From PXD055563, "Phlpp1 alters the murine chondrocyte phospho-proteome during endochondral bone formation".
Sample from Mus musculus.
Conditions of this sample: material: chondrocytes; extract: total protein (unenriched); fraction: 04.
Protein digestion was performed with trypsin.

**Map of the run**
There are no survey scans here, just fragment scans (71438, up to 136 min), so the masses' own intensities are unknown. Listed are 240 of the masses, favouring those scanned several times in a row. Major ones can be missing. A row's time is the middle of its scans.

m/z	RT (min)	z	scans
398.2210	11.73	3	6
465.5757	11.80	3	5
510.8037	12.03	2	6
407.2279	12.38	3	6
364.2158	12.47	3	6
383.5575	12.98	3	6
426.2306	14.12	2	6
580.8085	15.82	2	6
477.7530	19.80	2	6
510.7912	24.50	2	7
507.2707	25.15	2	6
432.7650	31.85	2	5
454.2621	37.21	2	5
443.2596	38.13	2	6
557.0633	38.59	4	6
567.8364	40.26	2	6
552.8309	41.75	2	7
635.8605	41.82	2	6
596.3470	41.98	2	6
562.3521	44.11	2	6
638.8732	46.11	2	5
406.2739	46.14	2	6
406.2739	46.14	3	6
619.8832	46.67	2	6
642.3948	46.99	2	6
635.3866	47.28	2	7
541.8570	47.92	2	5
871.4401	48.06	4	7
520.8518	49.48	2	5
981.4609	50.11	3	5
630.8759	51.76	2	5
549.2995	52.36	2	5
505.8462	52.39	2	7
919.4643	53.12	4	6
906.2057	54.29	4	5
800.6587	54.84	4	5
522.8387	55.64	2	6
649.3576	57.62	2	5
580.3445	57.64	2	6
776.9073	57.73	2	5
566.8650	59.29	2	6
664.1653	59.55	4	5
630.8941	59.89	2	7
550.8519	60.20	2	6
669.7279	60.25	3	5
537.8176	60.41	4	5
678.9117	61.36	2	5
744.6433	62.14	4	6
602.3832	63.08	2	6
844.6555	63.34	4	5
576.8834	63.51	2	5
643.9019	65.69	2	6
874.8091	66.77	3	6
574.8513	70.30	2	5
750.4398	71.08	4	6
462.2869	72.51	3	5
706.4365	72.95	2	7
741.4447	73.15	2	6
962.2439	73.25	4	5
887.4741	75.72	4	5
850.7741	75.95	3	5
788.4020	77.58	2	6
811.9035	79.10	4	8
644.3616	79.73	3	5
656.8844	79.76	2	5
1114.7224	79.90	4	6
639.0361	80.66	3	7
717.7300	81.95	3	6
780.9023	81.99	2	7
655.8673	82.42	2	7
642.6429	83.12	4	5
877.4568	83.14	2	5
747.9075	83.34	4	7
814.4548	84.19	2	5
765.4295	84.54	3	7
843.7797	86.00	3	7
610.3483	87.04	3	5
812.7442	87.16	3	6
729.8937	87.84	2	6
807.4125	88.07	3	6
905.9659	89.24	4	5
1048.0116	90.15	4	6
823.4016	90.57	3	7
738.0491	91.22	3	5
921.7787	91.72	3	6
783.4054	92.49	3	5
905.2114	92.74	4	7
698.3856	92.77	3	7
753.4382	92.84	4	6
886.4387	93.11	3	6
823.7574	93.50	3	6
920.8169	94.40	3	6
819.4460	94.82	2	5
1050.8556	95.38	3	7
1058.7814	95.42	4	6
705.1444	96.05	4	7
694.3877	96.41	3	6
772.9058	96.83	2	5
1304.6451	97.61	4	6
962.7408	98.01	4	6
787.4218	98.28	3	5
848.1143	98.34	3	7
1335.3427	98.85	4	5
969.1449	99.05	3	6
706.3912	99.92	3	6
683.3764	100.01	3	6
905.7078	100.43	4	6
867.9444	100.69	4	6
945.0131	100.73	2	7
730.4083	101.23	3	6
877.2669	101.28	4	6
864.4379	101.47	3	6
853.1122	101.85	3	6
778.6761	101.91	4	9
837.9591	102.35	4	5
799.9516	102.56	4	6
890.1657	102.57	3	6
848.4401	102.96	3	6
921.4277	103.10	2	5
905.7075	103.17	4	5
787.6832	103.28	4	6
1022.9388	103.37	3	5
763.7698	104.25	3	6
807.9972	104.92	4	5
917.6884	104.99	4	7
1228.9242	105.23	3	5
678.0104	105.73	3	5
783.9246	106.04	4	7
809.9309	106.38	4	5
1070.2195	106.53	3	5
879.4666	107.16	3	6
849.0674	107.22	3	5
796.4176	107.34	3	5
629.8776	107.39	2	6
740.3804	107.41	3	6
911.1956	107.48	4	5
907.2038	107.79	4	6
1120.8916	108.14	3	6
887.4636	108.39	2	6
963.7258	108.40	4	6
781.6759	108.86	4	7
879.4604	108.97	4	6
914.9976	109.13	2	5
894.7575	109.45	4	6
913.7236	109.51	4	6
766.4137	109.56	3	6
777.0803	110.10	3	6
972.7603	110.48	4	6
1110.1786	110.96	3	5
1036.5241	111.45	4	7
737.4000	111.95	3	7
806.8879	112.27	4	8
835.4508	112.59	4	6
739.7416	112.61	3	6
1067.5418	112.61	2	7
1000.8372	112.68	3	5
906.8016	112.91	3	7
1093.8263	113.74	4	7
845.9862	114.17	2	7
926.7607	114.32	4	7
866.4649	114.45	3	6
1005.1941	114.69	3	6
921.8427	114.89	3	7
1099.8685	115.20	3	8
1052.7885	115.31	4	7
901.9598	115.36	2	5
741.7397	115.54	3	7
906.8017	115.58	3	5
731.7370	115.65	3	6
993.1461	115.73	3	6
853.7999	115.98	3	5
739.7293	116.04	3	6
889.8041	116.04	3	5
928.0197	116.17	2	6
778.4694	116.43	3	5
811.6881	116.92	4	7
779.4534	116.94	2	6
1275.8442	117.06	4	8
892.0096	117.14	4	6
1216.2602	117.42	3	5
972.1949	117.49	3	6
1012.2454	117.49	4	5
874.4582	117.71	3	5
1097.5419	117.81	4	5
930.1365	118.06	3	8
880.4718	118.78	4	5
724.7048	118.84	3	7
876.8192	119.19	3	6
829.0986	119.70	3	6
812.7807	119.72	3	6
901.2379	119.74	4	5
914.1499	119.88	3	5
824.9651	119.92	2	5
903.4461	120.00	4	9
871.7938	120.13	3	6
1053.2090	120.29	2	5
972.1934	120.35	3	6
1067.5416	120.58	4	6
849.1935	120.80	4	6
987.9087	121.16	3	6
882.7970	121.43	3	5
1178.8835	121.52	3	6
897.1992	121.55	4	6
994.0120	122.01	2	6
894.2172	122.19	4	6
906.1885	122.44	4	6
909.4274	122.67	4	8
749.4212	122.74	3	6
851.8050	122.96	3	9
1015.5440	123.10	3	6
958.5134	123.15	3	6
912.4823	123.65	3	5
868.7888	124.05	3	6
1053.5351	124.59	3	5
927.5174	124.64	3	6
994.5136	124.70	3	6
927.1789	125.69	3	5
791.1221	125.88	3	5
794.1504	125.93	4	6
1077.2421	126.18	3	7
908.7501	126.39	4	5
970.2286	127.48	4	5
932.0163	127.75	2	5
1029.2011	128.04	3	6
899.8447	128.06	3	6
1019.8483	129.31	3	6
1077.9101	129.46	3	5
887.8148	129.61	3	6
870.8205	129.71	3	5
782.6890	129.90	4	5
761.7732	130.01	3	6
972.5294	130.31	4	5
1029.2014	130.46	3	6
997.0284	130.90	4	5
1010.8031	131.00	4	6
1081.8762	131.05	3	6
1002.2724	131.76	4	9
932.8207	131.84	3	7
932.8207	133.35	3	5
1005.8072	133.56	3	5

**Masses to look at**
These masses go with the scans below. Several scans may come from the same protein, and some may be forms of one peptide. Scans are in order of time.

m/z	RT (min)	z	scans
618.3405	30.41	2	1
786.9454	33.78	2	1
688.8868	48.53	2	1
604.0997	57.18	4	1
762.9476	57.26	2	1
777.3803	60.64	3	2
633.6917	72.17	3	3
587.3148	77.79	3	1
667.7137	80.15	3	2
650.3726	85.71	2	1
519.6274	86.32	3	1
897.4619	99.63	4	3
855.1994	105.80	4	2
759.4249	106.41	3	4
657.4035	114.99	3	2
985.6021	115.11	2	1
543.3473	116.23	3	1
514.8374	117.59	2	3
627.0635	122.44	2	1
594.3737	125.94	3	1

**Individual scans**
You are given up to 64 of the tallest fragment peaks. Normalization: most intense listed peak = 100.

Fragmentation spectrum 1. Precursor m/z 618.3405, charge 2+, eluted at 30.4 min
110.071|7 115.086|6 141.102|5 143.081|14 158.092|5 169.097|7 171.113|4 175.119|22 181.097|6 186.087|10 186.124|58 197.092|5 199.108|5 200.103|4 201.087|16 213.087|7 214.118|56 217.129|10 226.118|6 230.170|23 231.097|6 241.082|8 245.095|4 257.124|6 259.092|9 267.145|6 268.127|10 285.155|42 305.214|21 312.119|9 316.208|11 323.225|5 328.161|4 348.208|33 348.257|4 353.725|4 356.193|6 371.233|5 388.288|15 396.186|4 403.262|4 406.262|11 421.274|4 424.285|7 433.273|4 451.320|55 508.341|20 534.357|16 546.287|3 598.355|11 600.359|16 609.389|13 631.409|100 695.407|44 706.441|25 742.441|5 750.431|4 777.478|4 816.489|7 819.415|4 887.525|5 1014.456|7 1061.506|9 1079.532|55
Peptide: NVAAGQPM(ox)K(tmtpro) 98%
From: Ribosome quality control complex subunit NEMF (Nemf, Q8CCP0)
Assignments: 186.124 is a2 | 197.092 is b2-NH3 | 200.103 is internal-AAG | 214.118 is b2 | 257.124 is internal-AGQ | 267.145 is b3-H2O | 268.127 is b3-NH3 | 285.155 is b3 | 305.214 is tag ion | 328.161 is internal-AAGQ | 356.193 is b4 | 396.186 is b5-NH3 | 451.320 is y1 | 534.357 is y2-CH4SO | 598.355 is y2 | 631.409 is y3-CH4SO | 695.407 is y3 | 816.489 is y5-CH4SO | 887.525 is y6-CH4SO

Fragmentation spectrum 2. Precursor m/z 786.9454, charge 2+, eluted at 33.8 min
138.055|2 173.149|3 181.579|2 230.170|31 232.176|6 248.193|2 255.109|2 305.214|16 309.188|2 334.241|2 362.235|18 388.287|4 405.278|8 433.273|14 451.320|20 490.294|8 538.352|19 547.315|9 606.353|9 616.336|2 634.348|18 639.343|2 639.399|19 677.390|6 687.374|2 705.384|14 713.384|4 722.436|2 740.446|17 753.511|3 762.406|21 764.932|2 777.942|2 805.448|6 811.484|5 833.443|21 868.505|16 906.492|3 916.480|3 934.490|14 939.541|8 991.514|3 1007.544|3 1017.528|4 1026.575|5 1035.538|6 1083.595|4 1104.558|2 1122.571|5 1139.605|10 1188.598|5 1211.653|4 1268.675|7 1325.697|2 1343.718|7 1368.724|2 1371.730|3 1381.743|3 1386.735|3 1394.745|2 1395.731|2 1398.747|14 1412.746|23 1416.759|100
Peptide: (tmtpro)-GAGGSAGATTSK(tmtpro) 99%
From: DNA/RNA-binding protein KIN17 (Kin, Q8K339)
Assignments: 305.214 is tag ion | 334.241 is a1 | 362.235 is b1 | 405.278 is a2 | 433.273 is b2 | 451.320 is y1 | 490.294 is b3 | 538.352 is y2 | 547.315 is b4 | 606.353 is a5 | 616.336 is b5-H2O | 634.348 is b5 | 639.399 is y3 | 677.390 is a6 | 687.374 is b6-H2O | 705.384 is b6 | 722.436 is y4-H2O | 740.446 is y4 | 762.406 is b7 | 777.942 is p-H2O²⁺ | 805.448 is a8 | 811.484 is y5 | 833.443 is b8 | 868.505 is y6 | 906.492 is a9 | 916.480 is b9-H2O | 934.490 is b9 | 939.541 is y7 | 1007.544 is a10 | 1017.528 is b10-H2O | 1026.575 is y8 | 1035.538 is b10 | 1083.595 is y9 | 1104.558 is b11-H2O | 1122.571 is b11 | 1211.653 is y11

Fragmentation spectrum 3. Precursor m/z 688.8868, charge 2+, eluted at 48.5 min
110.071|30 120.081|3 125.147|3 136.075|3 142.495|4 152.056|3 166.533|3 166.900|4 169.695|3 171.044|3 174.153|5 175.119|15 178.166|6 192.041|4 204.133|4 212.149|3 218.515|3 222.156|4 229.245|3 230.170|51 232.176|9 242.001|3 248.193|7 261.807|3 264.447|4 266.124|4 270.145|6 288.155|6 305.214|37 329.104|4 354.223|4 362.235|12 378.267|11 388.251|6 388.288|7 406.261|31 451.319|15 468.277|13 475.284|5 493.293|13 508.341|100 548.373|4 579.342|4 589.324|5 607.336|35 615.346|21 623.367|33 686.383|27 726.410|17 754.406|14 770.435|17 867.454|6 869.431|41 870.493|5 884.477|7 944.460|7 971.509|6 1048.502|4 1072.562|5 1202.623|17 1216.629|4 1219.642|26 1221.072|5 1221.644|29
Peptide: (tmtpro)-TSNFN(deam)GK(tmtpro) 99%
From: Ribosome quality control complex subunit NEMF (Nemf, Q8CCP0)
Assignments: 120.081 is Imm-F | 305.214 is tag ion | 378.267 is a1 | 406.261 is b1 | 451.319 is y1 | 475.284 is b2-H2O | 493.293 is b2 | 508.341 is y2 | 579.342 is a3 | 589.324 is b3-H2O | 607.336 is b3 | 623.367 is y3 | 726.410 is a4 | 754.406 is b4 | 770.435 is y4 | 867.454 is y5-NH3 | 869.431 is b5 | 884.477 is y5 | 971.509 is y6

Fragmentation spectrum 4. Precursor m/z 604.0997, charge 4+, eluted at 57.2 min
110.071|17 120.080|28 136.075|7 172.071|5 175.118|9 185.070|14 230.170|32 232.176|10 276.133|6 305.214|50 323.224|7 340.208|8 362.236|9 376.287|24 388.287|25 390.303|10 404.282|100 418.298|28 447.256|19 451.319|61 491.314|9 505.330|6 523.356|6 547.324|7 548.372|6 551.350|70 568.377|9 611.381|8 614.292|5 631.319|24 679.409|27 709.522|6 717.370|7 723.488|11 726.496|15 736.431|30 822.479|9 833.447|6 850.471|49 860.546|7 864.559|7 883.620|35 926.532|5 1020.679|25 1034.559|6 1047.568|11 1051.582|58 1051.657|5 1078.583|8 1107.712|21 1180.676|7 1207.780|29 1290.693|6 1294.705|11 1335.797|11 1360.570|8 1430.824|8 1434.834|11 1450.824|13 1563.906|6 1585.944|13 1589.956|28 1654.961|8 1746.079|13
Peptide: (tmtpro)-VFQGNLDNNSHK(tmtpro)K(tmtpro) 99%
From: Lactadherin (Mfge8, P21956)
Assignments: 110.071 is Imm-H | 120.080 is Imm-F | 172.071 is internal-GN | 276.133 is internal-FQ | 305.214 is tag ion | 376.287 is a1 | 404.282 is b1 | 451.319 is y1 | 523.356 is a2 | 551.350 is b2 | 611.381 is y5²⁺ | 679.409 is b3 | 736.431 is b4 | 822.479 is a5 | 833.447 is b5-NH3 | 850.471 is b5 | 883.620 is y2 | 1020.679 is y3 | 1078.583 is b7 | 1107.712 is y4 | 1335.797 is y6 | 1450.824 is y7 | 1563.906 is y8

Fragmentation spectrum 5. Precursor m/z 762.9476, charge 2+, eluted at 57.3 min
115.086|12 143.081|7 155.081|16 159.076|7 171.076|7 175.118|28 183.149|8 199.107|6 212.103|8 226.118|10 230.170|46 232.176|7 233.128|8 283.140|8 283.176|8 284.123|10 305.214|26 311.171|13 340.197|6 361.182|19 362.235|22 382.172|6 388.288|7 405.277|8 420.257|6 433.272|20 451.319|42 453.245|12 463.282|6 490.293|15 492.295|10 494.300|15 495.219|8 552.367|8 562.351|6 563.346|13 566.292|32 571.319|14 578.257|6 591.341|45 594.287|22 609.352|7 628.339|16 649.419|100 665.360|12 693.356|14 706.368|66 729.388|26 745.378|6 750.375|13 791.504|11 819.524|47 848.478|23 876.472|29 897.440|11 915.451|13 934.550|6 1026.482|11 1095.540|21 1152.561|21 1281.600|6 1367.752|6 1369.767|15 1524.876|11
Peptide: (tmtpro)-GAGTN(deam)GLPTK(tmtpro) 99%
From: UPF0729 protein C18orf32 homolog (Q91WE4)
Assignments: 305.214 is tag ion | 362.235 is b1 | 405.277 is a2 | 433.272 is b2 | 451.319 is y1 | 490.293 is b3 | 552.367 is y2 | 563.346 is a4 | 591.341 is b4 | 649.419 is y3 | 706.368 is b5 | 745.378 is b6-H2O | 819.524 is y5 | 848.478 is a7 | 876.472 is b7 | 934.550 is y6 | 1524.876 is p

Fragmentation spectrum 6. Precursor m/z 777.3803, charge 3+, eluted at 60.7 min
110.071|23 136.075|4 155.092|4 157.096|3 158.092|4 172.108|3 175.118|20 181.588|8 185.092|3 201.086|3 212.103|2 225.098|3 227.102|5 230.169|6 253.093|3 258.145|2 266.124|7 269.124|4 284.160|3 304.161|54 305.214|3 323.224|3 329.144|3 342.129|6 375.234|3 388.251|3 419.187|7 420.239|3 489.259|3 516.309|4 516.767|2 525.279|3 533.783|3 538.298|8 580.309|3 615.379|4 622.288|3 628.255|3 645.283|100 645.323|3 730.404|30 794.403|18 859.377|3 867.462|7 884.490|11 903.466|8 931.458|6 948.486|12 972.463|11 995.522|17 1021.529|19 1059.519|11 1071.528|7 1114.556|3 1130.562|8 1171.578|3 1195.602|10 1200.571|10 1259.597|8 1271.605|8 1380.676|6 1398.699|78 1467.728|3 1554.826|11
Peptide: (tmtpro)-M(ox)AGVDHQAEVIVDPEDER 99%
From: Bystin (Bysl, O54825)
Assignments: 110.071 is Imm-H | 157.096 is internal-GV | 158.092 is y1-NH3 | 175.118 is y1 | 201.086 is internal-AE | 225.098 is internal-DH-CO | 227.102 is internal-PE | 253.093 is internal-DH | 266.124 is internal-HQ | 304.161 is y2 | 305.214 is tag ion | 329.144 is internal-QAE | 342.129 is internal-DPE | 419.187 is y3 | 516.309 is b3-CH4SO | 580.309 is b3 | 615.379 is b4-CH4SO | 628.255 is y5-NH3 | 645.283 is y5 | 730.404 is b5-CH4SO | 794.403 is b5 | 859.377 is y7 | 867.462 is b6-CH4SO | 903.466 is a6 | 931.458 is b6 | 972.463 is y8 | 995.522 is b7-CH4SO | 1059.519 is b7 | 1071.528 is y9 | 1130.562 is b8 | 1195.602 is b9-CH4SO | 1200.571 is y10 | 1259.597 is b9 | 1271.605 is y11

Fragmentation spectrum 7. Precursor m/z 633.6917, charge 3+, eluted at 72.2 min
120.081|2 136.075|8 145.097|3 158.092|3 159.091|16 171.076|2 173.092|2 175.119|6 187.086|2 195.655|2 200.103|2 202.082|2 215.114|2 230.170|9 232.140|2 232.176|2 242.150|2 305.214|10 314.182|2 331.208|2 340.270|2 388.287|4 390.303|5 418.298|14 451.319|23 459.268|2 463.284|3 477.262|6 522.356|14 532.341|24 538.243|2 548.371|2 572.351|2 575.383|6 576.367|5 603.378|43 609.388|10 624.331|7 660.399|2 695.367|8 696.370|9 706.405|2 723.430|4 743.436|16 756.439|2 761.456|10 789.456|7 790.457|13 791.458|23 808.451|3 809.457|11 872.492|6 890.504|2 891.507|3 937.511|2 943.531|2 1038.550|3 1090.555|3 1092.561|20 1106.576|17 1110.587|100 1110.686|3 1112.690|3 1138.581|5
Peptide: (tmtpro)-INAWTAQSNSAK(tmtpro) 99%
From: Lactadherin (Mfge8, P21956)
Assignments: 145.097 is internal-TA-CO | 159.091 is Imm-W | 173.092 is internal-TA | 200.103 is internal-AQ | 202.082 is internal-SN | 305.214 is tag ion | 390.303 is a1 | 418.298 is b1 | 451.319 is y1 | 522.356 is y2 | 532.341 is b2 | 575.383 is a3 | 603.378 is b3 | 609.388 is y3 | 706.405 is y4-NH3 | 723.430 is y4 | 789.456 is b4 | 872.492 is b5-H2O | 890.504 is b5 | 943.531 is b6-H2O

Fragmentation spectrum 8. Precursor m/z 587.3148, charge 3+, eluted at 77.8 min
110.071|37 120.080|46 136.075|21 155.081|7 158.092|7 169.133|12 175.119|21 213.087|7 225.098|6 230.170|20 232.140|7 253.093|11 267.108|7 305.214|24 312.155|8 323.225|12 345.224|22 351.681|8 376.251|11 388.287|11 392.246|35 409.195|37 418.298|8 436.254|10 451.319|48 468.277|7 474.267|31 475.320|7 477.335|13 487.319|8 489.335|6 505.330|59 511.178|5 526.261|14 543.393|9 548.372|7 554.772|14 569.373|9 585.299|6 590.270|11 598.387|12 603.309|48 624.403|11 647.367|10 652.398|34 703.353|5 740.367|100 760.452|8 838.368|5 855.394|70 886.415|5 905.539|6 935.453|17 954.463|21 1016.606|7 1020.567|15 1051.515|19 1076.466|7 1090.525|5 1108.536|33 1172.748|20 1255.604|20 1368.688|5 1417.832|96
Peptide: (tmtpro)-SLFGPVDHEELGR 99%
From: Cyclin-dependent kinase inhibitor 1C (Cdkn1c, P49919)
Assignments: 110.071 is Imm-H | 120.080 is Imm-F | 155.081 is internal-GP | 158.092 is y1-NH3 | 175.119 is y1 | 225.098 is internal-DH-CO | 232.140 is y2 | 253.093 is internal-DH | 267.108 is internal-HE | 305.214 is tag ion | 312.155 is internal-PVD | 345.224 is y3 | 392.246 is b1 | 474.267 is y4 | 477.335 is a2 | 487.319 is b2-H2O | 505.330 is b2 | 511.178 is internal-DHEE | 526.261 is y9²⁺ | 554.772 is y10²⁺ | 585.299 is y5-H2O | 603.309 is y5 | 624.403 is a3 | 652.398 is b3 | 740.367 is y6 | 838.368 is y7-NH3 | 855.394 is y7 | 905.539 is b6 | 954.463 is y8 | 1020.567 is b7 | 1051.515 is y9 | 1090.525 is y10-H2O | 1108.536 is y10 | 1255.604 is y11 | 1368.688 is y12

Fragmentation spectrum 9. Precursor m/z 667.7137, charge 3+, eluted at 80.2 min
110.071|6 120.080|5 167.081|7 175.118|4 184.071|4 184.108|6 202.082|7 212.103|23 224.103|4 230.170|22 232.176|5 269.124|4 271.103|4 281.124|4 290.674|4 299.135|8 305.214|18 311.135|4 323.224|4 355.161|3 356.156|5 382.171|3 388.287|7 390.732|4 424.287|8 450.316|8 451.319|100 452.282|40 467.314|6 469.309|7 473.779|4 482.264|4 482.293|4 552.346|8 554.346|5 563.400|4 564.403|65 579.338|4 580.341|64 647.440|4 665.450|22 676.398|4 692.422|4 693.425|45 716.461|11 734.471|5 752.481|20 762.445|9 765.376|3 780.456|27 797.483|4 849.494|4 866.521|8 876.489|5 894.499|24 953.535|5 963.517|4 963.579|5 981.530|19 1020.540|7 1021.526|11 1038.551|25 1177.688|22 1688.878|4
Peptide: (tmtpro)-FQLSNSGPNSTLK(tmtpro) 99%
From: Extended synaptotagmin-2 (Esyt2, Q3TZZ7)
Assignments: 120.080 is Imm-F | 184.071 is internal-SN-H2O | 184.108 is internal-PN-CO | 202.082 is internal-SN | 212.103 is internal-PN | 269.124 is internal-GPN | 281.124 is internal-PNS-H2O | 299.135 is internal-PNS | 305.214 is tag ion | 356.156 is internal-NSGP | 424.287 is a1 | 451.319 is y1 | 452.282 is b1 | 473.779 is y6-NH3²⁺ | 482.293 is y6²⁺ | 552.346 is a2 | 564.403 is y2 | 580.341 is b2 | 647.440 is y3-H2O | 665.450 is y3 | 676.398 is b3-NH3 | 693.425 is b3 | 734.471 is y4-H2O | 752.481 is y4 | 762.445 is b4-H2O | 780.456 is b4 | 849.494 is y5-NH3 | 866.521 is y5 | 876.489 is b5-H2O | 894.499 is b5 | 953.535 is a6 | 963.517 is b6-H2O | 963.579 is y6 | 981.530 is b6 | 1020.540 is b7-H2O | 1021.526 is b7-NH3 | 1038.551 is b7

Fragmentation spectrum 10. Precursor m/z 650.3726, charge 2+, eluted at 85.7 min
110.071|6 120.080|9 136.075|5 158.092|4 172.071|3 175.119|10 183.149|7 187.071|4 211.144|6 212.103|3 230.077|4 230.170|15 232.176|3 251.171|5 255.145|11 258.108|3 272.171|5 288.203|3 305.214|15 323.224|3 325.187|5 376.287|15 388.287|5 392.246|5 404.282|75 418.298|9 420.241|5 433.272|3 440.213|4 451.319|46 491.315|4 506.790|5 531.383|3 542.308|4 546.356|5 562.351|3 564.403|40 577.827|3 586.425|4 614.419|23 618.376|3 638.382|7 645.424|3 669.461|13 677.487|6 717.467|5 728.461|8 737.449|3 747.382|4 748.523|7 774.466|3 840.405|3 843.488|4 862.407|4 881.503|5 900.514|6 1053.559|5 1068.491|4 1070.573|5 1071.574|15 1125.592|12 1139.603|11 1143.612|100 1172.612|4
Peptide: (tmtpro)-SVFVSGFPR 90%
From: Speckle targeted PIP5K1A-regulated poly(A) polymerase (Tut1, Q8R3F9)
Assignments: 120.080 is Imm-F | 158.092 is y1-NH3 | 175.119 is y1 | 255.145 is y2-NH3 | 272.171 is y2 | 305.214 is tag ion | 392.246 is b1 | 491.315 is b2 | 638.382 is b3 | 737.449 is b4 | 881.503 is b6
Probable second peptide in the scan: (tmtpro)-VPINDGNGEAILK(tmtpro) (3+, m/z 650.05): 451.319 is y1 | 564.403 is y2 | 614.419 is b3 | 677.487 is y3 | 728.461 is b4 | 748.523 is y4 | 843.488 is b5 | 900.514 is b6 | 1071.574 is b8

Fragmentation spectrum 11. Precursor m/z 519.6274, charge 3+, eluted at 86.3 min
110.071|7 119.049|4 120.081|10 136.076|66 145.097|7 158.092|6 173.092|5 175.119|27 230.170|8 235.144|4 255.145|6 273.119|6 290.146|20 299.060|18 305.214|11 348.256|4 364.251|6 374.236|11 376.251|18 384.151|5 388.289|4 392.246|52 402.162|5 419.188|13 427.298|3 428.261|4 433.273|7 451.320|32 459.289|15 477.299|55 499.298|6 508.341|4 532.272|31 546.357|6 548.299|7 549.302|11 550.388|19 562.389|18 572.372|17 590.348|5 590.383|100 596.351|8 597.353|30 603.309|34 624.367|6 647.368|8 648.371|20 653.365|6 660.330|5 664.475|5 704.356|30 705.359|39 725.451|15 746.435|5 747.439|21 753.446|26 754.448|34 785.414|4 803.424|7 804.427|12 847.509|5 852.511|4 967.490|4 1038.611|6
Peptide: not identified

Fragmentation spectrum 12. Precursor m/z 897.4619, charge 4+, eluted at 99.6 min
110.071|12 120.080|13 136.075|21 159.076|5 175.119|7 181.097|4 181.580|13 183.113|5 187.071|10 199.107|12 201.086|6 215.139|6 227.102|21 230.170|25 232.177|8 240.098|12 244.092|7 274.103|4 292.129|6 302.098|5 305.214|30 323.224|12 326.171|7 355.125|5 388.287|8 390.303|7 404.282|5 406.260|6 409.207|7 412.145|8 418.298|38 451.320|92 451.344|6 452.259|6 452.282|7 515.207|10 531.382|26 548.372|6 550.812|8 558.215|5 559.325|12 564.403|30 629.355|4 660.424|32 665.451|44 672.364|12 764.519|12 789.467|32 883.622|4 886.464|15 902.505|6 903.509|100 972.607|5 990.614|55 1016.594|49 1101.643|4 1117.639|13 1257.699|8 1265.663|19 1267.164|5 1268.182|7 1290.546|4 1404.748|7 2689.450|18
Peptide: (tmtpro)-ILEENITSAEASGEQQDGEYQPEVTLK(tmtpro) 99%
From: SRSF protein kinase 2 (Srpk2, A0A0R4J124)
Assignments: 136.075 is Imm-Y | 159.076 is internal-SA | 187.071 is internal-GE | 199.107 is internal-PE-CO | 201.086 is internal-AE | 215.139 is internal-IT | 227.102 is internal-PE | 244.092 is internal-EN | 274.103 is internal-SGE | 292.129 is internal-YQ | 302.098 is internal-DGE | 305.214 is tag ion | 326.171 is internal-PEV | 390.303 is a1 | 418.298 is b1 | 451.320 is y1 | 531.382 is b2 | 564.403 is y2 | 660.424 is b3 | 665.451 is y3 | 764.519 is y4 | 789.467 is b4 | 903.509 is b5 | 972.607 is y6-H2O | 990.614 is y6 | 1016.594 is b6 | 1101.643 is y7-NH3 | 1117.639 is b7 | 1257.699 is b9-H2O | 1404.748 is b10

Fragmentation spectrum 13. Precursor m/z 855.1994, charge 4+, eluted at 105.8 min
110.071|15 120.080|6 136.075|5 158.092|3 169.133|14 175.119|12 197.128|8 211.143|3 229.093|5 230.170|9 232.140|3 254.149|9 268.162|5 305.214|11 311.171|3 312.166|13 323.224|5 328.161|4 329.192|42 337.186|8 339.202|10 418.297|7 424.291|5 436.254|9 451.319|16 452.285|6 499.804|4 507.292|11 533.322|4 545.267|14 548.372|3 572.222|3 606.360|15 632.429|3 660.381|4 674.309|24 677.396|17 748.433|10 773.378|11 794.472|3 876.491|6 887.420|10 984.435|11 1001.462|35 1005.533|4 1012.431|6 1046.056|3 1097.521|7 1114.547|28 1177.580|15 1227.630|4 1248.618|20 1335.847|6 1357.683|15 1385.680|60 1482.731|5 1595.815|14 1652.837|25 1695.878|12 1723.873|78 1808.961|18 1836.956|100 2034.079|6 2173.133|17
Peptide: (tmtpro)-MAVAAQEGDAHPLGALPVGTLINNVESEPGR 99%
From: Large ribosomal subunit protein uL2m (Mrpl2, Q9D773)
Assignments: 110.071 is Imm-H | 158.092 is y1-NH3 | 169.133 is internal-PV-CO | 175.119 is y1 | 197.128 is internal-PV | 211.143 is internal-PL | 229.093 is internal-NN | 232.140 is y2 | 254.149 is internal-PVG | 305.214 is tag ion | 312.166 is y3-NH3 | 328.161 is internal-NNV | 329.192 is y3 | 339.202 is internal-PLGA | 436.254 is b1 | 452.285 is internal-PLGAL | 507.292 is b2 | 545.267 is y5 | 606.360 is b3 | 674.309 is y6 | 677.396 is b4 | 748.433 is b5 | 773.378 is y7 | 876.491 is b6 | 887.420 is y8 | 984.435 is y9-NH3 | 1001.462 is y9 | 1005.533 is b7 | 1097.521 is y10-NH3 | 1114.547 is y10 | 1177.580 is b9 | 1227.630 is y11 | 1248.618 is b10 | 1357.683 is a11 | 1385.680 is b11 | 1482.731 is b12 | 1595.815 is b13 | 1652.837 is b14 | 1695.878 is a15 | 1723.873 is b15 | 1808.961 is a16 | 1836.956 is b16 | 2173.133 is b20-H2O

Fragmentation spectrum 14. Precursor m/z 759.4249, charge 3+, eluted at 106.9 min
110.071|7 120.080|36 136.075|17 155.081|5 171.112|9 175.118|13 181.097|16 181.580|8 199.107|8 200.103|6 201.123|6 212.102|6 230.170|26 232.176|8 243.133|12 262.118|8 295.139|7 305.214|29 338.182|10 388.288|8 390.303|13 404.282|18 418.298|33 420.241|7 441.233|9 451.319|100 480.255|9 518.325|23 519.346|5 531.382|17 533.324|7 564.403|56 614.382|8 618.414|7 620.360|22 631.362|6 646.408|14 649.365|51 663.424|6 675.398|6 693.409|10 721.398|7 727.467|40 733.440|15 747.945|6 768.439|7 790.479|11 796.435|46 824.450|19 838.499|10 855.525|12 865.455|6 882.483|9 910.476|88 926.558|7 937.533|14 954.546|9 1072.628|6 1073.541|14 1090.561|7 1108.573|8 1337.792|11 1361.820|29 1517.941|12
Peptide: (tmtpro)-VNMFNPTLEAQYIK(tmtpro) 99%
From: Lactadherin (Mfge8, P21956)
Assignments: 120.080 is Imm-F | 136.075 is Imm-Y | 171.112 is internal-PT-CO | 181.097 is internal-PT-H2O | 199.107 is internal-PT | 200.103 is internal-AQ | 212.102 is internal-NP | 243.133 is internal-LE | 262.118 is internal-FN | 305.214 is tag ion | 404.282 is b1 | 441.233 is internal-PTLE | 451.319 is y1 | 518.325 is b2 | 564.403 is y2 | 649.365 is b3 | 727.467 is y3 | 768.439 is a4 | 796.435 is b4 | 838.499 is y4-NH3 | 855.525 is y4 | 882.483 is a5 | 910.476 is b5 | 926.558 is y5 | 1090.561 is b7-H2O | 1108.573 is b7

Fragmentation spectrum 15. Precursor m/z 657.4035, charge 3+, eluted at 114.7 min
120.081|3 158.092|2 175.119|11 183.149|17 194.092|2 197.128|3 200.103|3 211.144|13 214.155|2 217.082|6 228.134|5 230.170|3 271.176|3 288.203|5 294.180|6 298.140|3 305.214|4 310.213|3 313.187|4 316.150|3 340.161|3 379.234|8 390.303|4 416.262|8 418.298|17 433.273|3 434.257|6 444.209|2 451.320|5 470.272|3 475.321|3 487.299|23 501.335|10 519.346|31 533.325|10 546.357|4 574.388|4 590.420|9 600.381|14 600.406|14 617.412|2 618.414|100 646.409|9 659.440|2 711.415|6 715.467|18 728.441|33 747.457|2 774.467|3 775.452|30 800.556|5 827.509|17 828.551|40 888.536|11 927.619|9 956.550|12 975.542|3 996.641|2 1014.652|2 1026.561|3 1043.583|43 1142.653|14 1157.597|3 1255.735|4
Peptide: (tmtpro)-ITVPLVSEVQIAQLR 99%
From: Extended synaptotagmin-2 (Esyt2, Q3TZZ7)
Assignments: 158.092 is y1-NH3 | 175.119 is y1 | 183.149 is internal-PL-CO | 197.128 is internal-VP | 200.103 is internal-AQ | 211.144 is internal-PL | 217.082 is internal-SE | 228.134 is internal-VQ | 271.176 is y2-NH3 | 288.203 is y2 | 298.140 is internal-VSE-H2O | 305.214 is tag ion | 310.213 is internal-VPL | 313.187 is internal-QIA | 316.150 is internal-VSE | 390.303 is a1 | 416.262 is y3 | 418.298 is b1 | 444.209 is internal-SEVQ | 470.272 is y4-NH3 | 487.299 is y4 | 501.335 is b2-H2O | 519.346 is b2 | 590.420 is a3 | 600.381 is y5 | 600.406 is b3-H2O | 618.414 is b3 | 711.415 is y6-NH3 | 715.467 is b4 | 728.441 is y6 | 800.556 is a5 | 827.509 is y7 | 828.551 is b5 | 927.619 is b6 | 956.550 is y8 | 996.641 is b7-H2O | 1014.652 is b7 | 1026.561 is y9-NH3 | 1043.583 is y9 | 1142.653 is y10 | 1255.735 is y11

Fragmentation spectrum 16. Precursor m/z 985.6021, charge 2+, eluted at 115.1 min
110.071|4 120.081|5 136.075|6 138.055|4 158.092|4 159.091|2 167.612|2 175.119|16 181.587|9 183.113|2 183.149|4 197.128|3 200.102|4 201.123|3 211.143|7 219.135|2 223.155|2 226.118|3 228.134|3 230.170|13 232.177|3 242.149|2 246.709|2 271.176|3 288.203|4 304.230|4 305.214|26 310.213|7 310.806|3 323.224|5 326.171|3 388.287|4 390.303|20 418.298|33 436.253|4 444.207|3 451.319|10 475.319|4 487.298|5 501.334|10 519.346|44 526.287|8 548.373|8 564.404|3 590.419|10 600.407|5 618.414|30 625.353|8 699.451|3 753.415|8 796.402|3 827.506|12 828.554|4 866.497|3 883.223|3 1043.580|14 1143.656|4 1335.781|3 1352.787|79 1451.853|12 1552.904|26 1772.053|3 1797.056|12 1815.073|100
The same neutral mass as scan 15, in a different charge state and at about the same time. The peaks in common include scan 15's b2, b3, b5, y1, y2, y4, y7 and y9.
Peptide: (tmtpro)-ITVPLVSEVQIAQLR 99%
From: Extended synaptotagmin-2 (Esyt2, Q3TZZ7)
Assignments: 158.092 is y1-NH3 | 175.119 is y1 | 183.113 is internal-TV-H2O | 183.149 is internal-PL-CO | 197.128 is internal-VP | 200.102 is internal-AQ | 201.123 is internal-TV | 211.143 is internal-PL | 228.134 is internal-VQ | 242.149 is internal-QI | 271.176 is y2-NH3 | 288.203 is y2 | 305.214 is tag ion | 310.213 is internal-VPL | 390.303 is a1 | 418.298 is b1 | 444.207 is internal-SEVQ | 487.298 is y4 | 501.334 is b2-H2O | 519.346 is b2 | 526.287 is internal-PLVSE | 590.419 is a3 | 600.407 is b3-H2O | 618.414 is b3 | 625.353 is internal-PLVSEV | 827.506 is y7 | 828.554 is b5 | 1043.580 is y9 | 1352.787 is y12 | 1451.853 is y13 | 1552.904 is y14

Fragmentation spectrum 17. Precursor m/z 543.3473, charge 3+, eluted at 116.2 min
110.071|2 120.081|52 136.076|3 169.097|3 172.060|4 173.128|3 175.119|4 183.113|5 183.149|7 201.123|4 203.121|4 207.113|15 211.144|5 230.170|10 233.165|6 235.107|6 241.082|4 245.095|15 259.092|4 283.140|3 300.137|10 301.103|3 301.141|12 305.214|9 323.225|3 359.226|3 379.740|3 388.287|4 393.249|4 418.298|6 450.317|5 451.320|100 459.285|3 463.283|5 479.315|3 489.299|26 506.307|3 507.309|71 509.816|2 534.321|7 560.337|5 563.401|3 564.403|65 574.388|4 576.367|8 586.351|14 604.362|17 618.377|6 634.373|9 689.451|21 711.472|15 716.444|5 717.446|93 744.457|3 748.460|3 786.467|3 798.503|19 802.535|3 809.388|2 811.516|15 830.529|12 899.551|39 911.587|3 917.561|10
Peptide: (tmtpro)-TTPLLSFLK(tmtpro) 99%
From: UPF3 regulator of nonsense transcripts homolog B (yeast) (Upf3b, Q3ULL6)
Assignments: 120.081 is Imm-F | 173.128 is internal-LS-CO | 183.113 is internal-LS-H2O | 183.149 is internal-PL-CO | 201.123 is internal-LS | 207.113 is internal-SF-CO | 211.144 is internal-PL | 235.107 is internal-SF | 305.214 is tag ion | 451.320 is y1 | 479.315 is a2 | 489.299 is b2-H2O | 507.309 is b2 | 564.403 is y2 | 576.367 is a3 | 586.351 is b3-H2O | 604.362 is b3 | 689.451 is a4 | 711.472 is y3 | 717.446 is b4 | 798.503 is y4 | 802.535 is a5 | 830.529 is b5 | 899.551 is b6-H2O | 911.587 is y5 | 917.561 is b6

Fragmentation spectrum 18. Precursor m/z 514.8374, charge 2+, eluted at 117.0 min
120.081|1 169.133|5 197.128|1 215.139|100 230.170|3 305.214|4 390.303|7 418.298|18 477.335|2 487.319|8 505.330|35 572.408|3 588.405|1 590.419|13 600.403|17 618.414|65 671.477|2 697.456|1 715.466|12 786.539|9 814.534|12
Peptide: (tmtpro)-LSLPVPV 50%; or (tmtpro)-ISLPVPV 50%
From: ER lumen protein-retaining receptor 3 (Kdelr3, Q8R1L4) (or a close relative)
Assignments for the leading candidate: 197.128 is y2-H2O | 215.139 is y2 | 305.214 is tag ion | 390.303 is a1 | 418.298 is b1 | 477.335 is a2 | 487.319 is b2-H2O | 505.330 is b2 | 590.419 is a3 | 600.403 is b3-H2O | 618.414 is b3 | 697.456 is b4-H2O | 715.466 is b4 | 786.539 is a5 | 814.534 is b5

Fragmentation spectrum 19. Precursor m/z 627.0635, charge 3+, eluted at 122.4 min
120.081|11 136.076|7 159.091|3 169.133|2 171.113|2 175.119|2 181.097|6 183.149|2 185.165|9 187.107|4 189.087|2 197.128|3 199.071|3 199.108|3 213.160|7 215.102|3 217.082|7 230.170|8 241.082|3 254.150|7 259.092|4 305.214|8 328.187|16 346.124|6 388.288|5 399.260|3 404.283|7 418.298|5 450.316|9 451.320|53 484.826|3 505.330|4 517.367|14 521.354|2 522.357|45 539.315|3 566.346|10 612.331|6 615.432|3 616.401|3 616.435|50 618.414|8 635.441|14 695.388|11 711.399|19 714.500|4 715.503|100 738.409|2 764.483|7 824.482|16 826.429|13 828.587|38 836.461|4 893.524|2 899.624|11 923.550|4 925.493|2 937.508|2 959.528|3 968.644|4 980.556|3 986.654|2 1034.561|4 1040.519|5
Peptide: (tmtpro)-VLVVLASEELAK(tmtpro) 99%
From: Extended synaptotagmin-2 (Esyt2, Q3TZZ7)
Assignments: 185.165 is internal-LV-CO | 189.087 is internal-SE-CO | 199.071 is internal-SE-H2O | 213.160 is internal-LV | 217.082 is internal-SE | 241.082 is internal-EE-H2O | 259.092 is internal-EE | 305.214 is tag ion | 346.124 is internal-SEE | 404.283 is b1 | 451.320 is y1 | 505.330 is y2-NH3 | 517.367 is b2 | 522.357 is y2 | 616.435 is b3 | 618.414 is y3-NH3 | 635.441 is y3 | 715.503 is b4 | 764.483 is y4 | 828.587 is b5 | 893.524 is y5 | 899.624 is b6 | 968.644 is b7-H2O | 980.556 is y6 | 986.654 is b7 | 1034.561 is y7-NH3

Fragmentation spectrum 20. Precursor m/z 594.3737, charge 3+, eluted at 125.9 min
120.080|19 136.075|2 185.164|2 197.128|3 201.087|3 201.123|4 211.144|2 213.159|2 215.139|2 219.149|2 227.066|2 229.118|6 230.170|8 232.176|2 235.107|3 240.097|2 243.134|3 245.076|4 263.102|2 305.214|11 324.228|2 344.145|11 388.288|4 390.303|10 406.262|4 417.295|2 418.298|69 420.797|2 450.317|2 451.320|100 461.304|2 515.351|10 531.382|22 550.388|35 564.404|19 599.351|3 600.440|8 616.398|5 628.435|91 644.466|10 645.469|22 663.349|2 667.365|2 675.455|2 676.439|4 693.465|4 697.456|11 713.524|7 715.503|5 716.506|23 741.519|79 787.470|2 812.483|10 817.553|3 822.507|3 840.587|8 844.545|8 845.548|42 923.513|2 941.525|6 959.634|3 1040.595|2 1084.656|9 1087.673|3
Peptide: (tmtpro)-LPLIVEDFVK(tmtpro) 99%
From: Glutamine amidotransferase-like class 1 domain-containing protein 1 (Gatd1, Q8BFQ8)
Assignments: 120.080 is Imm-F | 185.164 is internal-IV-CO | 201.123 is internal-VE-CO | 211.144 is internal-PL | 213.159 is internal-IV | 227.066 is internal-ED-H2O | 229.118 is internal-VE | 235.107 is internal-DF-CO | 245.076 is internal-ED | 263.102 is internal-DF | 305.214 is tag ion | 324.228 is internal-PLI | 344.145 is internal-VED | 390.303 is a1 | 418.298 is b1 | 451.320 is y1 | 515.351 is b2 | 550.388 is y2 | 600.440 is a3 | 628.435 is b3 | 667.365 is internal-PLIVED | 697.456 is y3 | 713.524 is a4 | 741.519 is b4 | 812.483 is y4 | 840.587 is b5 | 923.513 is y5-H2O | 941.525 is y5 | 1040.595 is y6 | 1084.656 is b7

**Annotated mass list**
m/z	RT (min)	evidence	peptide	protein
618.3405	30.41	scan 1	NVAAGQPM(ox)K(tmtpro)	Nemf
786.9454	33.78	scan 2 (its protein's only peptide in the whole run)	(tmtpro)-GAGGSAGATTSK(tmtpro)	Kin (rests on one peptide)
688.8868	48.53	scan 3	(tmtpro)-TSNFN(deam)GK(tmtpro)	Nemf
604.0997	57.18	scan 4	(tmtpro)-VFQGNLDNNSHK(tmtpro)K(tmtpro)	Mfge8
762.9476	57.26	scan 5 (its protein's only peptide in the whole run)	(tmtpro)-GAGTN(deam)GLPTK(tmtpro)	UPF0729 protein C18orf32 homolog (Q91WE4) (rests on one peptide)
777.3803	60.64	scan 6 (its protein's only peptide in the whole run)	(tmtpro)-M(ox)AGVDHQAEVIVDPEDER	Bysl (rests on one peptide)
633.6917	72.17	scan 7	(tmtpro)-INAWTAQSNSAK(tmtpro)	Mfge8
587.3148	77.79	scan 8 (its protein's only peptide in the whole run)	(tmtpro)-SLFGPVDHEELGR	Cdkn1c (rests on one peptide)
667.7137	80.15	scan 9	(tmtpro)-FQLSNSGPNSTLK(tmtpro)	Esyt2
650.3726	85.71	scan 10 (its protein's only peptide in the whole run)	(tmtpro)-SVFVSGFPR	Tut1 (rests on one peptide)
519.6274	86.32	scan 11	no label	-
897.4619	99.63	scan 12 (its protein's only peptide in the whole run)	(tmtpro)-ILEENITSAEASGEQQDGEYQPEVTLK(tmtpro)	Srpk2 (rests on one peptide)
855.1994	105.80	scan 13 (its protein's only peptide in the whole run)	(tmtpro)-MAVAAQEGDAHPLGALPVGTLINNVESEPGR	Mrpl2 (rests on one peptide)
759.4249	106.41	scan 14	(tmtpro)-VNMFNPTLEAQYIK(tmtpro)	Mfge8
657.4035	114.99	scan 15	(tmtpro)-ITVPLVSEVQIAQLR	Esyt2
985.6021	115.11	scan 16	(tmtpro)-ITVPLVSEVQIAQLR	Esyt2
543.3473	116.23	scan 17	(tmtpro)-TTPLLSFLK(tmtpro)	Upf3b
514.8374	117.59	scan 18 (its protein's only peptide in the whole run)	(tmtpro)-LSLPVPV (I or L uncertain)	Kdelr3 (or a close relative) (rests on one peptide)
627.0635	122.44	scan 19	(tmtpro)-VLVVLASEELAK(tmtpro)	Esyt2
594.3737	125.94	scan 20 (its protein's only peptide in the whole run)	(tmtpro)-LPLIVEDFVK(tmtpro)	Gatd1 (rests on one peptide)

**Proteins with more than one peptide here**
- Scans 1 and 3: 2 peptides of Ribosome quality control complex subunit NEMF (Nemf, Q8CCP0). These scans cover residues 239-245 and 850-858 of its 1064 residues.
- Scans 4, 7 and 14: 3 peptides of Lactadherin (Mfge8, P21956). These scans cover residues 271-284, 353-364 and 419-431 of its 463 residues.
- Scans 9, 15, 16 and 19: 3 peptides of Extended synaptotagmin-2 (Esyt2, Q3TZZ7). These scans cover residues 289-303, 559-571 and 815-826 of its 845 residues.